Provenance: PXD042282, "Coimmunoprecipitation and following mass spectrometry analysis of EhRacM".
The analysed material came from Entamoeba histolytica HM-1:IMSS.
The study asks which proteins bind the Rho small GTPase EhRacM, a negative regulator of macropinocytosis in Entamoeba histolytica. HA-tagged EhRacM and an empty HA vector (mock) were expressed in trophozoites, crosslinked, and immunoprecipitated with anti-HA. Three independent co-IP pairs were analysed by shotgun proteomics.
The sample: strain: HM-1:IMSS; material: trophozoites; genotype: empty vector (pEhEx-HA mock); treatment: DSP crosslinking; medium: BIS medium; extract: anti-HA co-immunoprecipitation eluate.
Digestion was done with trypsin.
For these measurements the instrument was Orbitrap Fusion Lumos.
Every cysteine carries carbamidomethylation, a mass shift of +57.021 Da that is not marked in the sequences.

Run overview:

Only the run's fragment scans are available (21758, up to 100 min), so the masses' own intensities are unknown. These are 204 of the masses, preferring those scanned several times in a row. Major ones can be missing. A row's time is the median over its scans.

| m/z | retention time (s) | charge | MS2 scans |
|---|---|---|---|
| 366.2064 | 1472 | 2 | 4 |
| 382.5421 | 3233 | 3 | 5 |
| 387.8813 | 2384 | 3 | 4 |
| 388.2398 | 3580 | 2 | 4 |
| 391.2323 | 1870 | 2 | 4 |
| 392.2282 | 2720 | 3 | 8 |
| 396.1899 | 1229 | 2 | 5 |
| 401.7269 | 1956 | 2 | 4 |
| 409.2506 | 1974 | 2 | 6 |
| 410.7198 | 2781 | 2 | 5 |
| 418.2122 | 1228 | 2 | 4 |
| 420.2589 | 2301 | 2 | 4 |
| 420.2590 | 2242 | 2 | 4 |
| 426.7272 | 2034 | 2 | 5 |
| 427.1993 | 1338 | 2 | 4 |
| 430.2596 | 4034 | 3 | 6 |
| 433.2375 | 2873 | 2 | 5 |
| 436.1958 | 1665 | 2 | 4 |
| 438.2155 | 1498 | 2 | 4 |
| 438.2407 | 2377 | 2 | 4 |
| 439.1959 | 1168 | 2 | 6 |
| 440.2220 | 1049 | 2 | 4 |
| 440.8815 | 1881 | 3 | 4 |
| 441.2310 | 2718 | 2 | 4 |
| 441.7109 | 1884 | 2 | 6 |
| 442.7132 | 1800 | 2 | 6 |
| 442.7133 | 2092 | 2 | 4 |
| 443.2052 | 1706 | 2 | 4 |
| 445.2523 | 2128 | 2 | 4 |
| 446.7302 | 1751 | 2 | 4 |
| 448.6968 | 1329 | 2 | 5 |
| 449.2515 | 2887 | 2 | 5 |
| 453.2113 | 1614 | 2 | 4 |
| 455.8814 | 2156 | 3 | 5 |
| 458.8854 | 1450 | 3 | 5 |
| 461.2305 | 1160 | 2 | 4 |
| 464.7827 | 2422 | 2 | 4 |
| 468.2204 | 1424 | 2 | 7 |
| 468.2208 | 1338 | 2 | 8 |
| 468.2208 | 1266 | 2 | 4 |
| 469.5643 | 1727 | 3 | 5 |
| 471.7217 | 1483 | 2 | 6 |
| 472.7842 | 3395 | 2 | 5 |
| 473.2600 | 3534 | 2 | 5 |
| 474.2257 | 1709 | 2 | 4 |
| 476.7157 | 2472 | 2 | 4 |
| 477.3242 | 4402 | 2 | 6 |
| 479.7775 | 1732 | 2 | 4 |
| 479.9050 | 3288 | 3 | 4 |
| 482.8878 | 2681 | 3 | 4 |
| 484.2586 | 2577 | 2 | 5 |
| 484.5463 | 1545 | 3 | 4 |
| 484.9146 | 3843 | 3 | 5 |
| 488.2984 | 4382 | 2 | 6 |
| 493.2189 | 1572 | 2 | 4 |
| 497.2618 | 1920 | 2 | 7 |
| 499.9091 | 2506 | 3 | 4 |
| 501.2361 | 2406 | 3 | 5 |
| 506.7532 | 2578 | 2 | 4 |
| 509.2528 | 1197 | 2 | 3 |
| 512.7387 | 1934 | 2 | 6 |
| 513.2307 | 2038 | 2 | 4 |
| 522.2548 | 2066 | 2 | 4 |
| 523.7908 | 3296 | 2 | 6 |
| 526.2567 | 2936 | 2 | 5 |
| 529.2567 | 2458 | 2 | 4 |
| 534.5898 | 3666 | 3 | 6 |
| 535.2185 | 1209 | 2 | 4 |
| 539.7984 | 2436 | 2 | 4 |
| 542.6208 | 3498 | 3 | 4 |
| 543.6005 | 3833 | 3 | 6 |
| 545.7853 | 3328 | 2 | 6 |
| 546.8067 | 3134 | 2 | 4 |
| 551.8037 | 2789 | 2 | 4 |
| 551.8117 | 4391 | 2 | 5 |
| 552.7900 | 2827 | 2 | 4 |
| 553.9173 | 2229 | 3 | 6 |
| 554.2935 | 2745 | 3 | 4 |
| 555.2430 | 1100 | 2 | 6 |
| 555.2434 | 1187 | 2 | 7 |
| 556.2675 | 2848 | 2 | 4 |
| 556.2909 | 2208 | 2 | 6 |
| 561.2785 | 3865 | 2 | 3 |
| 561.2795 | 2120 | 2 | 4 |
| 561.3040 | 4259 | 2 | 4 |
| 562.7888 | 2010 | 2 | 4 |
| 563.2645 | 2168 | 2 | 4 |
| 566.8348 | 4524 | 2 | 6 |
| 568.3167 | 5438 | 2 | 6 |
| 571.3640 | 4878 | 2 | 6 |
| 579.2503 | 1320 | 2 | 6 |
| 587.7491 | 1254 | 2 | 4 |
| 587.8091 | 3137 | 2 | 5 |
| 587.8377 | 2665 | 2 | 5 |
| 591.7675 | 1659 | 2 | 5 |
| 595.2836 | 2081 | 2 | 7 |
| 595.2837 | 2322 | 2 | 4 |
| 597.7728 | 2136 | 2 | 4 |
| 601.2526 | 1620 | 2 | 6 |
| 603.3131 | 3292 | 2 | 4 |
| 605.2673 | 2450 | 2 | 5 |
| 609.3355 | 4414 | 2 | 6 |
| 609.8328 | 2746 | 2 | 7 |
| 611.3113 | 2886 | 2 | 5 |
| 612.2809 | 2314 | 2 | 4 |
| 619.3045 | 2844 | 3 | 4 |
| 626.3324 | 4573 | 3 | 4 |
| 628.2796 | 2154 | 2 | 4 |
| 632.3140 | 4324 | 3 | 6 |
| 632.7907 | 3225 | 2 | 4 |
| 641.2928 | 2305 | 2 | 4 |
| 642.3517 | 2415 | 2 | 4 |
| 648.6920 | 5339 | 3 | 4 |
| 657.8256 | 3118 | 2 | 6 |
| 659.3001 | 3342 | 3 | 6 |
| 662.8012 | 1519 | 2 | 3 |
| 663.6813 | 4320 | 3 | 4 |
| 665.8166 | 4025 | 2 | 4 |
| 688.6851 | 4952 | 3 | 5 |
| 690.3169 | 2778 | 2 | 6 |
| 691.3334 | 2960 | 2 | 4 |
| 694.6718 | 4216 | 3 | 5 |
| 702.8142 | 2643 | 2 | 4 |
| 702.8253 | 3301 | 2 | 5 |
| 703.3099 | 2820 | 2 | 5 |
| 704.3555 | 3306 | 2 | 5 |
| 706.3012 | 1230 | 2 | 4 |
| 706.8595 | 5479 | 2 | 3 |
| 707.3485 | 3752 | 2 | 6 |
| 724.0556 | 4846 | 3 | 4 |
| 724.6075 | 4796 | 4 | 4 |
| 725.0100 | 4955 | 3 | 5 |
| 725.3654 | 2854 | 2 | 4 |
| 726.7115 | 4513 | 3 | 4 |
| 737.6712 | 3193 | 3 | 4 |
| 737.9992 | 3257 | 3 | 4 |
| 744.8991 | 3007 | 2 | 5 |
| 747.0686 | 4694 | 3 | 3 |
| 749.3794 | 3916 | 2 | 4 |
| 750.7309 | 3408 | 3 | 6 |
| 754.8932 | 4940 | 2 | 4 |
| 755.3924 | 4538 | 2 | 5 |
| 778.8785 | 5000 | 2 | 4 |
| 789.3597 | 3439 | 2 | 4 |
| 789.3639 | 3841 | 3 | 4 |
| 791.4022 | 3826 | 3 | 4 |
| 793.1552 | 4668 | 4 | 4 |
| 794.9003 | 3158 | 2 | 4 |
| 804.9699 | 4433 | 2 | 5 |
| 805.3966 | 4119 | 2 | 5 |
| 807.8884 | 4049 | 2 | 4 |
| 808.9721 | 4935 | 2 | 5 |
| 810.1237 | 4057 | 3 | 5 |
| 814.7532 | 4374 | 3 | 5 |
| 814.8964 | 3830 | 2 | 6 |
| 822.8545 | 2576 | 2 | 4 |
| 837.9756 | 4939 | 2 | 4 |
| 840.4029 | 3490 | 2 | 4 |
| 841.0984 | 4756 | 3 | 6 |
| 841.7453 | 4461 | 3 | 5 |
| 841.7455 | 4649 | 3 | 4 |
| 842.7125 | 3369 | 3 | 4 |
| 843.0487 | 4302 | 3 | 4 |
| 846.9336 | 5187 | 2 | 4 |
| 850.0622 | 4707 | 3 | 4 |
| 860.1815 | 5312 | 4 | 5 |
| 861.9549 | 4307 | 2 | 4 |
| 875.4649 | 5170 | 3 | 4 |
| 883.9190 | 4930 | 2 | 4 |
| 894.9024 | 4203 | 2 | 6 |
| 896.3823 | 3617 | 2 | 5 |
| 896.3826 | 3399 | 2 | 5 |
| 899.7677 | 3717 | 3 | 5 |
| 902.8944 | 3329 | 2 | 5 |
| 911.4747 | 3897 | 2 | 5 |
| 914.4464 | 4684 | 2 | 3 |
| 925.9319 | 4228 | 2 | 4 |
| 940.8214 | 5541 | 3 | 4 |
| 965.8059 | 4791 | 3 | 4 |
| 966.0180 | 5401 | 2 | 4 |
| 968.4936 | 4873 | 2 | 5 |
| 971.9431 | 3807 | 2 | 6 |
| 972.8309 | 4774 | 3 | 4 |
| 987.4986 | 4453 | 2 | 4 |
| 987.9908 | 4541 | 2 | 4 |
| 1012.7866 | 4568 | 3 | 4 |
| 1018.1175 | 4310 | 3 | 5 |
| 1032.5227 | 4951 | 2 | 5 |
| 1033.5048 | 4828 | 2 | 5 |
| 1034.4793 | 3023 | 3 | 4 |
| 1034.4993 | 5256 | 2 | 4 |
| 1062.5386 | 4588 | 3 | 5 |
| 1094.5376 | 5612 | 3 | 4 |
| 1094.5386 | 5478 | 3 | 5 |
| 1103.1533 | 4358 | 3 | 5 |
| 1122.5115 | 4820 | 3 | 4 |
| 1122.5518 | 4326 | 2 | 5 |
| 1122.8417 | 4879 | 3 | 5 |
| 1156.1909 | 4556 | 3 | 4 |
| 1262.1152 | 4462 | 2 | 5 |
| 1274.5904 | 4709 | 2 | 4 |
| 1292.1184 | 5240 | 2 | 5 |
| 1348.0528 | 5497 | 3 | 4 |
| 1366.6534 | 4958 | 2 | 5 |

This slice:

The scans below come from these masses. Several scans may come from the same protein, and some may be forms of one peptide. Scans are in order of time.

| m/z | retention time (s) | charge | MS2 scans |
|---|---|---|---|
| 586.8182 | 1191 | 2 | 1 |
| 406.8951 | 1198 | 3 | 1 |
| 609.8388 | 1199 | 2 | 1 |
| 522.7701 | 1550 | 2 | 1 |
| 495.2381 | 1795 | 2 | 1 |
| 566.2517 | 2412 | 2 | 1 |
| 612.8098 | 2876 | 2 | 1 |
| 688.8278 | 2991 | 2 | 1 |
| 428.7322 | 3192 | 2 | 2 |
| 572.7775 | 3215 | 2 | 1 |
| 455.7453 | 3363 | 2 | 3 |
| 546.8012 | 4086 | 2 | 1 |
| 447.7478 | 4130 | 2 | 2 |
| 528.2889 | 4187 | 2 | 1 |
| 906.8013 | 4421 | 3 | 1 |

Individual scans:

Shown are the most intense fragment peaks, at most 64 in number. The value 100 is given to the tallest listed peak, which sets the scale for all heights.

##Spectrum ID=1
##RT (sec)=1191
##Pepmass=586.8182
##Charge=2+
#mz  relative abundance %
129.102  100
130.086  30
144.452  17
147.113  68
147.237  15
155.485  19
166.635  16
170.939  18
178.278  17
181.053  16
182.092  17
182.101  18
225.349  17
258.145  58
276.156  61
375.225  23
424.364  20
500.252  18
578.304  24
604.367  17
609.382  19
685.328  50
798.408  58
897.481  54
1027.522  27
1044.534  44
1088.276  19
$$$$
Annotated peaks:
147.113: y1+ +K
276.156: y2+ +E
375.225: y3+ +V
1044.534: y9+
685.328: b6+
798.408: b7+ +L
897.481: b8+ +V
129.102: y1-H2O+
130.086: y1-NH3+
258.145: y2-H2O+
578.304: p-NH3++
Top candidate: KGQQNELVEK
Match probability: 0.99

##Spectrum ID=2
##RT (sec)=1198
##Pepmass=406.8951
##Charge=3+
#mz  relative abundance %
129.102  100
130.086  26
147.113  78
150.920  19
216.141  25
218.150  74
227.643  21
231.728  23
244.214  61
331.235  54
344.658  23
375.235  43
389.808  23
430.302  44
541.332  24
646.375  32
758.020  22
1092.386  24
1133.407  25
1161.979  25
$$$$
Annotated peaks:
147.113: y1+ +K
218.150: y2+ +A
331.235: y3+ +L
430.302: y4+ +V
646.375: y6+ +SE
129.102: y1-H2O+
130.086: y1-NH3+
541.332: y5-H2O+
Top candidate: KQTQSSEVLAK
Match probability: 0.99

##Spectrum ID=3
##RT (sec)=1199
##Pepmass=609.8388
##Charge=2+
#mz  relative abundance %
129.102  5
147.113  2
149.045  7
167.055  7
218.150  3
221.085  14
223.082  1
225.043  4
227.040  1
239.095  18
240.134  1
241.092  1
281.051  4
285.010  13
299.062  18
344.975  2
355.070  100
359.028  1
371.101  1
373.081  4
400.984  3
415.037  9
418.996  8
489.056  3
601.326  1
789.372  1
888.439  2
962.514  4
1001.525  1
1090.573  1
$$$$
Annotated peaks:
147.113: y1+ +K
218.150: y2+ +A
962.514: y9+
1090.573: y10+ +Q
789.372: b7+
888.439: b8+ +V
1001.525: b9+ +L
129.102: y1-H2O+
240.134: b2-NH3+
601.326: p-NH3++
Top candidate: KQTQSSEVLAK
Match probability: 0.90

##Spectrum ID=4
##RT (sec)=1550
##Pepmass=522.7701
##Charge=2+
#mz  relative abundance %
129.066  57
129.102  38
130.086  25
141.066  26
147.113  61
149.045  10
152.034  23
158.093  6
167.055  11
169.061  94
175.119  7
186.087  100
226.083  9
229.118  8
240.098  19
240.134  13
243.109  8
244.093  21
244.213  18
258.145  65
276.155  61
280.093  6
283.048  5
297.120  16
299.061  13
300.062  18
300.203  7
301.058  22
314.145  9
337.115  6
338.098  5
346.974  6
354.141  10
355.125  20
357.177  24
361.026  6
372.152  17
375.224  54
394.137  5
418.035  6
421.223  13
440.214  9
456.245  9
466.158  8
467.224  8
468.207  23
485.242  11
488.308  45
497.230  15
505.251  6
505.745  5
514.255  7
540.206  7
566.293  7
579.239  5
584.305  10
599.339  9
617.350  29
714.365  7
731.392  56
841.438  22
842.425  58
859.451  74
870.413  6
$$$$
Compared with scan 1, the neutral mass is about 128.10 Da lighter. Shared peaks include that scan's y1+, y2+ and y3+.
Annotated peaks:
147.113: y1+ +K
276.155: y2+ +E
375.224: y3+ +V
488.308: y4+ +L
617.350: y5+ +E
731.392: y6+ +N
859.451: y7+ +Q
186.087: b2+ +GQ
314.145: b3+ +Q
129.102: y1-H2O+
130.086: y1-NH3+
258.145: y2-H2O+
599.339: y5-H2O+
714.365: y6-NH3+
841.438: y7-H2O+
842.425: y7-NH3+
421.223: y7-H2O++
169.061: b2-NH3+
297.120: b3-NH3+
540.206: b5-NH3+
158.093: a2+
514.255: p-NH3++
226.083: NE-H2O internal
229.118: VE internal
243.109: QN internal
244.093: NE internal
354.141: QNE-H2O internal
357.177: NEL internal
372.152: QNE internal
456.245: NELV internal
Top candidate: GQQNELVEK
Match probability: 0.99

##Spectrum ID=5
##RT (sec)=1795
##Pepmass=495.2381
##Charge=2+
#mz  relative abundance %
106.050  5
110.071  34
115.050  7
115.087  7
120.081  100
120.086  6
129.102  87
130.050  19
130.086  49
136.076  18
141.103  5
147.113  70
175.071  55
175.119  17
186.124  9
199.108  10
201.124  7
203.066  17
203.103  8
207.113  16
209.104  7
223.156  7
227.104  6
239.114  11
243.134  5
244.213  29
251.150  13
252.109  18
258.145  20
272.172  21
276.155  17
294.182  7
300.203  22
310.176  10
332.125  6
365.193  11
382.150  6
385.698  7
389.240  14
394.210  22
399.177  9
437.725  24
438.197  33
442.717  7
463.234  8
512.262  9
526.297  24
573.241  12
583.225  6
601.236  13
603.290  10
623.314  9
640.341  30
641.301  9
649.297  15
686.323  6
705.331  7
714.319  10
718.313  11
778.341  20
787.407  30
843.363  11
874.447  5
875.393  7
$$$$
Annotated peaks:
147.113: y1+ +K
276.155: y2+ +E
389.240: y3+ +L
526.297: y4+ +H
640.341: y5+ +N
787.407: y6+ +F
394.210: y6++
874.447: y7+ +S
437.725: y7++
203.066: b2+ +DS
601.236: b5+ +FNH
714.319: b6+ +L
843.363: b7+ +E
129.102: y1-H2O+
130.086: y1-NH3+
258.145: y2-H2O+
623.314: y5-NH3+
385.698: y6-NH3++
332.125: b3-H2O+
583.225: b5-H2O+
175.071: a2+
573.241: a5+
686.323: a6+
223.156: HL-CO internal
243.134: LE internal
251.150: HL internal
252.109: NH internal
365.193: NHL internal
399.177: FNH internal
512.262: FNHL internal
110.071: imm. H
120.081: imm. F
Top candidate: DSFNHLEK
Match probability: 0.99

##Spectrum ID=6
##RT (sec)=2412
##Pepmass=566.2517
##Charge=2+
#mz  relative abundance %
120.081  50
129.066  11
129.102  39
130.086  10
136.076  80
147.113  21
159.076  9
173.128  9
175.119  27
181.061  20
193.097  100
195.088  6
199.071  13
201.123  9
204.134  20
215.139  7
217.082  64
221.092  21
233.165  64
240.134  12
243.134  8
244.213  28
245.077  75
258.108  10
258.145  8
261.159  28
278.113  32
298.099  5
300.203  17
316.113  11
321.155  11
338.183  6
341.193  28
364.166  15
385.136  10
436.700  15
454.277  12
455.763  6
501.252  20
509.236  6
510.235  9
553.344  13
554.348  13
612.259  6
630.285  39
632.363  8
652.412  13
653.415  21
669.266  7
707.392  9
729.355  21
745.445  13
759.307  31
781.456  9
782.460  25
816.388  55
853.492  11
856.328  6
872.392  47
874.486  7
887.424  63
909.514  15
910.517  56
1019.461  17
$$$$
Annotated peaks:
175.119: y1+ +R
338.183: y2+ +Y
501.252: y3+ +Y
630.285: y4+ +E
729.355: y5+ +V
816.388: y6+ +S
887.424: y7+ +A
245.077: b2+ +DE
316.113: b3+ +A
321.155: y2-NH3+
298.099: b3-H2O+
385.136: b4-H2O+
217.082: a2+
240.134: ASV-H2O internal
258.145: ASV internal
136.076: imm. Y
Top candidate: DEASVEYYR
Match probability: 0.99
Further peaks fit a co-eluting peptide: GYGAEVVLHGK (2+), giving y1+ 147.113, y2+ 204.134, b2+ 221.092, b3+ 278.113, y3+ 341.193, y4+ 454.277, y5+ 553.344, y6+ 652.412, y7+ 781.456, y9+ 909.514

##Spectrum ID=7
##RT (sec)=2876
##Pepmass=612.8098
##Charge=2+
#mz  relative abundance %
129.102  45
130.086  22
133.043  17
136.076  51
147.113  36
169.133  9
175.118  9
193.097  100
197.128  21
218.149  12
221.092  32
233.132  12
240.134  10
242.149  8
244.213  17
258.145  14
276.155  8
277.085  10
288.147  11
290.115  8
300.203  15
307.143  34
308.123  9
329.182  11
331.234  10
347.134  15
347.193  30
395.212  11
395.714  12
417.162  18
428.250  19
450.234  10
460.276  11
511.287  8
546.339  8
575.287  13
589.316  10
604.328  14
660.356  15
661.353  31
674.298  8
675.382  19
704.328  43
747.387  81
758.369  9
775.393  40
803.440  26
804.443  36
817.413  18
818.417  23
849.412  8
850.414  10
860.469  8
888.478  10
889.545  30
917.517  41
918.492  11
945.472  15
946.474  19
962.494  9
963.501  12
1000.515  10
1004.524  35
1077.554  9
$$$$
Annotated peaks:
147.113: y1+ +K
218.149: y2+ +A
331.234: y3+ +I
460.276: y4+ +E
589.316: y5+ +E
660.356: y6+ +A
747.387: y7+ +S
860.469: y8+ +I
1004.524: y10+ +SG
221.092: b2+ +GY
308.123: b3+ +S
129.102: y1-H2O+
130.086: y1-NH3+
575.287: y11-H2O++
290.115: b3-H2O+
347.134: b4-H2O+
193.097: a2+
240.134: SGI-H2O internal
258.145: SGI internal
417.162: SAEE internal
136.076: imm. Y
Top candidate: GYSGISAEEIAK
Match probability: 0.99
Further peaks fit a co-eluting peptide: KAEVM(ox)EIQINGGSIAEK (3+), giving y2+ 276.155, b3+ 329.182, y3+ 347.193, b4+ 428.250, y6+ 604.328, y7+ 661.353, b6+ 704.328, y8+ 775.393, b7+ 817.413, y9+ 888.478, b8+ 945.472

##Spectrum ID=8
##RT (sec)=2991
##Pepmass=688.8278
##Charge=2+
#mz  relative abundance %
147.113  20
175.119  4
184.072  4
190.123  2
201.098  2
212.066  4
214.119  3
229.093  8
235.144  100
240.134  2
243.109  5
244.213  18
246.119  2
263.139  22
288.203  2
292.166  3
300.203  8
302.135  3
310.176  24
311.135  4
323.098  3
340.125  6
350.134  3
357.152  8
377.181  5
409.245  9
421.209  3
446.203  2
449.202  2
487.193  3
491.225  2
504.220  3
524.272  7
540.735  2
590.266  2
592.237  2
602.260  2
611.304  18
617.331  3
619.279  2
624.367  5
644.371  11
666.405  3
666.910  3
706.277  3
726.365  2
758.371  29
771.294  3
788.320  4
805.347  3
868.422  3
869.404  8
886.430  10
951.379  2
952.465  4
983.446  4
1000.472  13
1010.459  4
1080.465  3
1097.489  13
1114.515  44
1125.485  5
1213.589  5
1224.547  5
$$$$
Annotated peaks:
147.113: y1+ +K
310.176: y2+ +Y
409.245: y3+ +V
524.272: y4+ +D
611.304: y5+ +S
758.371: y6+ +F
886.430: y7+ +Q
1000.472: y8+ +N
1114.515: y9+ +N
1213.589: y10+ +V
263.139: b2+ +YV
377.181: b3+ +N
491.225: b4+ +N
619.279: b5+ +Q
292.166: y2-H2O+
868.422: y7-H2O+
869.404: y7-NH3+
983.446: y8-NH3+
1097.489: y9-NH3+
602.260: b5-NH3+
951.379: b8-NH3+
235.144: a2+
201.098: NN-CO internal
214.119: VN internal
229.093: NN internal
243.109: NQ internal
302.135: SDV internal
350.134: FSD internal
357.152: NNQ internal
449.202: FSDV internal
504.220: NNQF internal
Top candidate: YVNNQFSDVYK
Match probability: 0.99

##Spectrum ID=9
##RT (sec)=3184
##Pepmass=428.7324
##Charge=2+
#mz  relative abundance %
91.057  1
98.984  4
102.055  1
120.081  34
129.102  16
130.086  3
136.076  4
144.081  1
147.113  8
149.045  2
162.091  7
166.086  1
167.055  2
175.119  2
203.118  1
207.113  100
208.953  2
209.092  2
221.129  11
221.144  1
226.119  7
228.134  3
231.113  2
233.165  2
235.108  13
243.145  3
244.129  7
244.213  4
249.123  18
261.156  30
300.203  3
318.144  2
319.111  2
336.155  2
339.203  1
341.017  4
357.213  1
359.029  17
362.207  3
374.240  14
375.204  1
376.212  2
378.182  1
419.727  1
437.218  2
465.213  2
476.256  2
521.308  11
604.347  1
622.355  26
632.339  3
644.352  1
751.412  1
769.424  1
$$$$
Annotated peaks:
147.113: y1+ +K
261.156: y2+ +N
374.240: y3+ +I
521.308: y4+ +F
622.355: y5+ +T
769.424: y6+ +F
235.108: b2+ +SF
336.155: b3+ +T
129.102: y1-H2O+
130.086: y1-NH3+
243.145: y2-H2O+
244.129: y2-NH3+
357.213: y3-NH3+
604.347: y5-H2O+
751.412: y6-H2O+
376.212: y6-H2O++
318.144: b3-H2O+
465.213: b4-H2O+
207.113: a2+
419.727: p-H2O++
221.129: FT-CO internal
228.134: IN internal
231.113: FT-H2O internal
249.123: FT internal
362.207: TFI internal
375.204: FIN internal
120.081: imm. F
Top candidate: SFTFINK
Match probability: 0.99

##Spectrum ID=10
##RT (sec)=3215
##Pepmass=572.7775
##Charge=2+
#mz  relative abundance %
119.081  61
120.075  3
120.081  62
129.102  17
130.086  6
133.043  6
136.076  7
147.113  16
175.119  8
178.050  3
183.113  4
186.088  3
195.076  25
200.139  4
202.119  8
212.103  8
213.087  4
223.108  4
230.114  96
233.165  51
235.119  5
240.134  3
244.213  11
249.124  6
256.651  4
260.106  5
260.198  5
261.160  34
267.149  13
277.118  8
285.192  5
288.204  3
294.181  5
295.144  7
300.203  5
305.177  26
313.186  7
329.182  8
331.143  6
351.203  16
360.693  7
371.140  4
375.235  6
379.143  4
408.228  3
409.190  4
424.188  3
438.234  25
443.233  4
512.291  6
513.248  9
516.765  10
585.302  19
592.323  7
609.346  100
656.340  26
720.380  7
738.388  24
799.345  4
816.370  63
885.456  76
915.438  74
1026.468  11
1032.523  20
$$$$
Annotated peaks:
147.113: y1+ +K
294.181: y2+ +F
351.203: y3+ +G
438.234: y4+ +S
585.302: y5+ +F
656.340: y6+ +A
816.370: y7+ +C
915.438: y8+ +V
230.114: b2+ +TQ
329.182: b3+ +V
129.102: y1-H2O+
130.086: y1-NH3+
799.345: y7-NH3+
1026.468: y9-NH3+
513.248: y9-H2O++
212.103: b2-H2O+
213.087: b2-NH3+
202.119: a2+
260.106: VC internal
331.143: VCA internal
379.143: CAF internal
120.081: imm. F
133.043: imm. C(cam)
Top candidate: TQVCAFSGFK
Match probability: 0.99
Further peaks fit a co-eluting peptide: IFFEPHSIR (2+), giving y1+ 175.119, b2+ 261.160, y2+ 288.204, y3+ 375.235, b3+ 408.228, y4+ 512.291, y5+ 609.346, y6+ 738.388, y7+ 885.456, y8+ 1032.523

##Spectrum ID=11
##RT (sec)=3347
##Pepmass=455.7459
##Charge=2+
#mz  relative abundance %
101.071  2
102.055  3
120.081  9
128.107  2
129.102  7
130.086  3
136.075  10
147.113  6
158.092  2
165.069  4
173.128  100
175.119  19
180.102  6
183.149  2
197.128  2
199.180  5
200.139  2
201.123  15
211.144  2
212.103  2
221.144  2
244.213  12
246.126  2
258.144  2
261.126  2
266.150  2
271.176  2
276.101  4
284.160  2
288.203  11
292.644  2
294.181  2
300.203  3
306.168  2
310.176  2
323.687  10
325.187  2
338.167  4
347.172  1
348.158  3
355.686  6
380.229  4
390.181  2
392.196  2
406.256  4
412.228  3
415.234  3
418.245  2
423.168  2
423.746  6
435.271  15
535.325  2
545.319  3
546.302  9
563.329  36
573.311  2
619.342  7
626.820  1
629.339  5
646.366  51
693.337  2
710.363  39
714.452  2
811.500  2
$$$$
Annotated peaks:
175.119: y1+ +R
288.203: y2+ +L
435.271: y3+ +F
563.329: y4+ +Q
710.363: y5+ +M(ox)
355.686: y5++
412.228: y6++ +L
201.123: b2+ +SL
348.158: b3+ +M(ox)
158.092: y1-NH3+
271.176: y2-NH3+
418.245: y3-NH3+
545.319: y4-H2O+
546.302: y4-NH3+
646.366: y5-CH4SO+
693.337: y5-NH3+
323.687: y5-CH4SO++
347.172: y5-NH3++
380.229: y6-CH4SO++
284.160: b3-CH4SO+
173.128: a2+
423.746: p-CH4SO++
261.126: LM(ox) internal
276.101: M(ox)Q internal
423.168: M(ox)QF internal
101.071: imm. Q
120.081: imm. F
Top candidate: SLM(ox)QFLR
Match probability: 0.99

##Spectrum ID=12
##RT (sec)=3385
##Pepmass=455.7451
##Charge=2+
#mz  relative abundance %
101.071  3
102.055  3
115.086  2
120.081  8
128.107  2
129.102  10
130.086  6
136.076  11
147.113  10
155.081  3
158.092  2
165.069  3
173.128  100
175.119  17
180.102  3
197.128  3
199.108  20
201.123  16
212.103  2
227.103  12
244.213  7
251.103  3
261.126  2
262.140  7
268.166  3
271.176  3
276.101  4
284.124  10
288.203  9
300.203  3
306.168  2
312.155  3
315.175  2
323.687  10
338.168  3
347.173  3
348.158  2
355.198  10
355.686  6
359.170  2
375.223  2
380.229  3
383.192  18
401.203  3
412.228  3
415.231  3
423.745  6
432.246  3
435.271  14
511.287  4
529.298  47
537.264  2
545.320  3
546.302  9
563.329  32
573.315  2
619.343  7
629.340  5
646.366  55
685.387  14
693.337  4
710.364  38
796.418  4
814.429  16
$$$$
Same precursor as scan 11. The peaks in common include scan 11's b3+, y1+, y2+, y3+, y4+, y5+, y5++ and y6++.
Annotated peaks:
175.119: y1+ +R
288.203: y2+ +L
435.271: y3+ +F
563.329: y4+ +Q
710.364: y5+ +M(ox)
355.686: y5++
412.228: y6++ +L
201.123: b2+ +SL
348.158: b3+ +M(ox)
158.092: y1-NH3+
271.176: y2-NH3+
545.320: y4-H2O+
546.302: y4-NH3+
646.366: y5-CH4SO+
693.337: y5-NH3+
323.687: y5-CH4SO++
347.173: y5-NH3++
380.229: y6-CH4SO++
173.128: a2+
423.745: p-CH4SO++
261.126: LM(ox) internal
276.101: M(ox)Q internal
101.071: imm. Q
120.081: imm. F
Top candidate: SLM(ox)QFLR
Match probability: 0.99

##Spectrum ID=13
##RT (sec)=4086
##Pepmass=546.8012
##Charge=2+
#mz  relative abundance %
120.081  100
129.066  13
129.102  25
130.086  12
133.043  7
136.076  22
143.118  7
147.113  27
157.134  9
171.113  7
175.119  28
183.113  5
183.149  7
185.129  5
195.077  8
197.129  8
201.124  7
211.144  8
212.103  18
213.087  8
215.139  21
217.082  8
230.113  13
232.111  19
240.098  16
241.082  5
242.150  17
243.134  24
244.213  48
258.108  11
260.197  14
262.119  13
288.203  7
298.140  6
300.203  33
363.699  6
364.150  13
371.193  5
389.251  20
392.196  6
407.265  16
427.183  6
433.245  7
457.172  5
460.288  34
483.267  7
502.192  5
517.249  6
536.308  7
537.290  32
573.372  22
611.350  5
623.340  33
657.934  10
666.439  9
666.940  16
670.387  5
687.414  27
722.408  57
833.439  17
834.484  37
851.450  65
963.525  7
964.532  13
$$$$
Annotated peaks:
147.113: y1+ +K
260.197: y2+ +L
407.265: y3+ +F
536.308: y4+ +E
623.340: y5+ +S
722.408: y6+ +V
851.450: y7+ +E
964.532: y8+ +I
129.066: b2+ +GA
242.150: b3+ +I
371.193: b4+ +E
129.102: y1-H2O+
130.086: y1-NH3+
833.439: y7-H2O+
364.150: SEF internal
120.081: imm. F
Top candidate: GAIEVSEFLK
Match probability: 0.99

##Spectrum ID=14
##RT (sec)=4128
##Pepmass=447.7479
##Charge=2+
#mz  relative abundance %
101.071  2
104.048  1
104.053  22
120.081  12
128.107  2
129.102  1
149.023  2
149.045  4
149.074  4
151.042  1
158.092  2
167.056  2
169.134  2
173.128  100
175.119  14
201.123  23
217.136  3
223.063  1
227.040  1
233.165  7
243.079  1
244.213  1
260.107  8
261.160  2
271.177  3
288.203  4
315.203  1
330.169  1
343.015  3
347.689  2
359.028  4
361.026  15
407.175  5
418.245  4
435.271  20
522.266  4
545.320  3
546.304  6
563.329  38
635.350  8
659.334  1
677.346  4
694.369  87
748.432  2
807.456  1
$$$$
Relative to scan 12, this peptide measures about 15.99 Da lighter. The peaks in common include scan 12's b2+, y1+, y2+, y3+ and y4+. Moved by the same mass, divided by the ion's charge: scan 12's y5+ to 694.369, y5++ to 347.689.
Annotated peaks:
175.119: y1+ +R
288.203: y2+ +L
435.271: y3+ +F
563.329: y4+ +Q
694.369: y5+ +M
347.689: y5++
807.456: y6+ +L
201.123: b2+ +SL
158.092: y1-NH3+
271.177: y2-NH3+
418.245: y3-NH3+
545.320: y4-H2O+
546.304: y4-NH3+
677.346: y5-NH3+
173.128: a2+
233.165: FL-CO internal
260.107: MQ internal
261.160: FL internal
407.175: MQF internal
101.071: imm. Q
104.053: imm. M
120.081: imm. F
Top candidate: SLMQFLR
Match probability: 0.99

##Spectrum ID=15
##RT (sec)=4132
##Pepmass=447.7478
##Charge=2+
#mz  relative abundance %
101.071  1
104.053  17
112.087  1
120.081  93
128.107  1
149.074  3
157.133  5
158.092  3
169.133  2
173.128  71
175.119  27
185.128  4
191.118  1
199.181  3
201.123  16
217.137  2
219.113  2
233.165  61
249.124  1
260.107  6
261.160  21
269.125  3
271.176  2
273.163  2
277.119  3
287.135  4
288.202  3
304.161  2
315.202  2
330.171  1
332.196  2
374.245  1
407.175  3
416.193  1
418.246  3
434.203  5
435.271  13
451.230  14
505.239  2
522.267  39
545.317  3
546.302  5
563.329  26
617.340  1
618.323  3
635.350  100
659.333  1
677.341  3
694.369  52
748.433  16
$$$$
The same precursor as scan 14 and at about the same time. Shared peaks include that scan's b2+, y1+, y2+, y3+, y4+ and y5+.
Annotated peaks:
175.119: y1+ +R
288.202: y2+ +L
435.271: y3+ +F
563.329: y4+ +Q
694.369: y5+ +M
201.123: b2+ +SL
158.092: y1-NH3+
271.176: y2-NH3+
418.246: y3-NH3+
545.317: y4-H2O+
546.302: y4-NH3+
677.341: y5-NH3+
173.128: a2+
233.165: FL-CO internal
260.107: MQ internal
261.160: FL internal
407.175: MQF internal
101.071: imm. Q
104.053: imm. M
112.087: imm. R-NH3
120.081: imm. F
Top candidate: SLMQFLR
Match probability: 0.99

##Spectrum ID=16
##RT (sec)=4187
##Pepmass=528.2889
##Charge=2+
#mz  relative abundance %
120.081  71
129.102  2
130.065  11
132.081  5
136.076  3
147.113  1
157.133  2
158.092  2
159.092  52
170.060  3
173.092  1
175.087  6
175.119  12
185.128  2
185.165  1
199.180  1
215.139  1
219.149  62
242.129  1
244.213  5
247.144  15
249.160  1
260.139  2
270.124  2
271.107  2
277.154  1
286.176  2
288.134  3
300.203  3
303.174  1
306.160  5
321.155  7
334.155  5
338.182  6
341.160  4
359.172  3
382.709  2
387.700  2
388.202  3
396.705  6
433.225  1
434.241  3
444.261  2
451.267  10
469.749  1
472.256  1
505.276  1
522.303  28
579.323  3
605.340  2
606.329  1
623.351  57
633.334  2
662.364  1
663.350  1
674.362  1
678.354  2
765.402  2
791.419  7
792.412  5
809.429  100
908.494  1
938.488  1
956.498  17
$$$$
Annotated peaks:
175.119: y1+ +R
338.182: y2+ +Y
451.267: y3+ +I
522.303: y4+ +A
623.351: y5+ +T
809.429: y6+ +W
956.498: y7+ +F
247.144: b2+ +VF
433.225: b3+ +W
158.092: y1-NH3+
321.155: y2-NH3+
434.241: y3-NH3+
505.276: y4-NH3+
605.340: y5-H2O+
606.329: y5-NH3+
303.174: y5-H2O++
791.419: y6-H2O+
396.705: y6-NH3++
938.488: y7-H2O+
469.749: y7-H2O++
219.149: a2+
157.133: AI-CO internal
173.092: TA internal
185.128: AI internal
249.160: IY-CO internal
260.139: WT-CO internal
270.124: WT-H2O internal
277.154: IY internal
286.176: TAI internal
288.134: WT internal
306.160: FW-CO internal
334.155: FW internal
341.160: WTA-H2O internal
359.172: WTA internal
472.256: WTAI internal
120.081: imm. F
136.076: imm. Y
159.092: imm. W
Top candidate: VFWTAIYR
Match probability: 0.99

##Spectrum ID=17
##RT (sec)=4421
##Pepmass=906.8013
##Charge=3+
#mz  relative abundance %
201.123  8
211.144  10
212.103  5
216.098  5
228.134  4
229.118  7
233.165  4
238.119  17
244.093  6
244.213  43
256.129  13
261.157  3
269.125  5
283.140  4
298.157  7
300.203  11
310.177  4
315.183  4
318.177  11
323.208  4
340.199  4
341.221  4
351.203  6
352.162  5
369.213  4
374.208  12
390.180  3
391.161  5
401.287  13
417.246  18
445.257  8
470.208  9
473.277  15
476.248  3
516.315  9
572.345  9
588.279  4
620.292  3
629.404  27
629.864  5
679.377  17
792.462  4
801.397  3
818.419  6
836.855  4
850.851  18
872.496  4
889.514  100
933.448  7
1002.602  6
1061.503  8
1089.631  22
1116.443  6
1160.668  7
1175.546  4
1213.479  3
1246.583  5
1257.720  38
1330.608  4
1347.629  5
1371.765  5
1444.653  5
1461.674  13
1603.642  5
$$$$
Annotated peaks:
261.157: y2+ +NK
318.177: y3+ +G
417.246: y4+ +V
516.315: y5+ +V
679.377: y6+ +Y
792.462: y7+ +I
889.514: y8+ +P
445.257: y8++
1002.602: y9+ +I
1089.631: y10+ +S
1160.668: y11+ +A
1257.720: y12+ +P
1371.765: y13+ +N
315.183: b2+ +WK
818.419: b6+
933.448: b7+ +D
1061.503: b9+ +GA
1175.546: b10+ +N
588.279: b10++
1246.583: b11+ +A
1347.629: b12+ +T
1461.674: b13+ +N
872.496: y8-NH3+
298.157: b2-NH3+
801.397: b6-NH3+
1330.608: b12-NH3+
1444.653: b13-NH3+
201.123: SI internal
211.144: IP internal
212.103: NP internal
216.098: TN internal
229.118: ID internal
238.119: PAS-H2O internal
244.093: NE internal
256.129: PAS internal
283.140: NPA internal
369.213: PASI internal
374.208: PIY internal
391.161: NEF internal
473.277: PIYV internal
572.345: PIYVV internal
Top candidate: WKNEFIDGANATNPASIPIYVVGNK
Match probability: 0.99

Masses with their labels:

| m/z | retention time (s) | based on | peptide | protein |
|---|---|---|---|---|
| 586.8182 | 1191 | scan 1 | KGQQNELVEK | 60S ribosomal protein L24, putative (C4LSA0) |
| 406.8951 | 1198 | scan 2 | KQTQSSEVLAK | 60S ribosomal protein L24, putative (C4LSA0) |
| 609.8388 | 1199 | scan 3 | KQTQSSEVLAK | 60S ribosomal protein L24, putative (C4LSA0) |
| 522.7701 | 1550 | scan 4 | GQQNELVEK | 60S ribosomal protein L24, putative (C4LSA0) |
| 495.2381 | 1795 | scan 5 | DSFNHLEK | Ras-related protein Rab-7b (A0A8U0WNY7) |
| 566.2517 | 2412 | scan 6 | DEASVEYYR | RNA polymerase II subunit A C-terminal domain phosphatase SSU72 (C4M1T3) |
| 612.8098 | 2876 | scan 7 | GYSGISAEEIAK | 60S ribosomal protein L24, putative (C4LSA0) |
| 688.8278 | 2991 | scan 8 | YVNNQFSDVYK | Ras-related protein Rab-7b (A0A8U0WNY7) |
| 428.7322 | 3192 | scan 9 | SFTFINK | 60S ribosomal protein L24, putative (C4LSA0) |
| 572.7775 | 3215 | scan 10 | TQVCAFSGFK | 60S ribosomal protein L24, putative (C4LSA0) |
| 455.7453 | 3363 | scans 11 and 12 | SLM(ox)QFLR | 60S ribosomal protein L24, putative (C4LSA0) |
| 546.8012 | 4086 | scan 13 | GAIEVSEFLK | RNA polymerase II subunit A C-terminal domain phosphatase SSU72 (C4M1T3) |
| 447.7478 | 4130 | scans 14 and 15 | SLMQFLR | 60S ribosomal protein L24, putative (C4LSA0) |
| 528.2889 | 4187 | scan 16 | VFWTAIYR | 60S ribosomal protein L24, putative (C4LSA0) |
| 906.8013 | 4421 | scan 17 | WKNEFIDGANATNPASIPIYVVGNK | Ras-related protein Rab-7b (A0A8U0WNY7) |

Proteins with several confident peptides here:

- Scans 1, 2, 3, 4, 7, 9, 10, 11, 12, 14, 15 and 16: 8 peptides of 60S ribosomal protein L24, putative (EHI_030760, C4LSA0). These scans cover residues 5-14, 30-36, 38-44, 51-58, 63-72, 84-95 and 97-107 of its 163 residues.
- Scans 5, 8 and 17: 3 peptides of Ras-related protein Rab-7b (EHI_082070, A0A8U0WNY7). These scans cover residues 27-37 and 93-125 of its 204 residues.
- Scans 6 and 13: 2 peptides of RNA polymerase II subunit A C-terminal domain phosphatase SSU72 (EHI_027340, C4M1T3). These scans cover residues 76-84 and 158-167 of its 201 residues.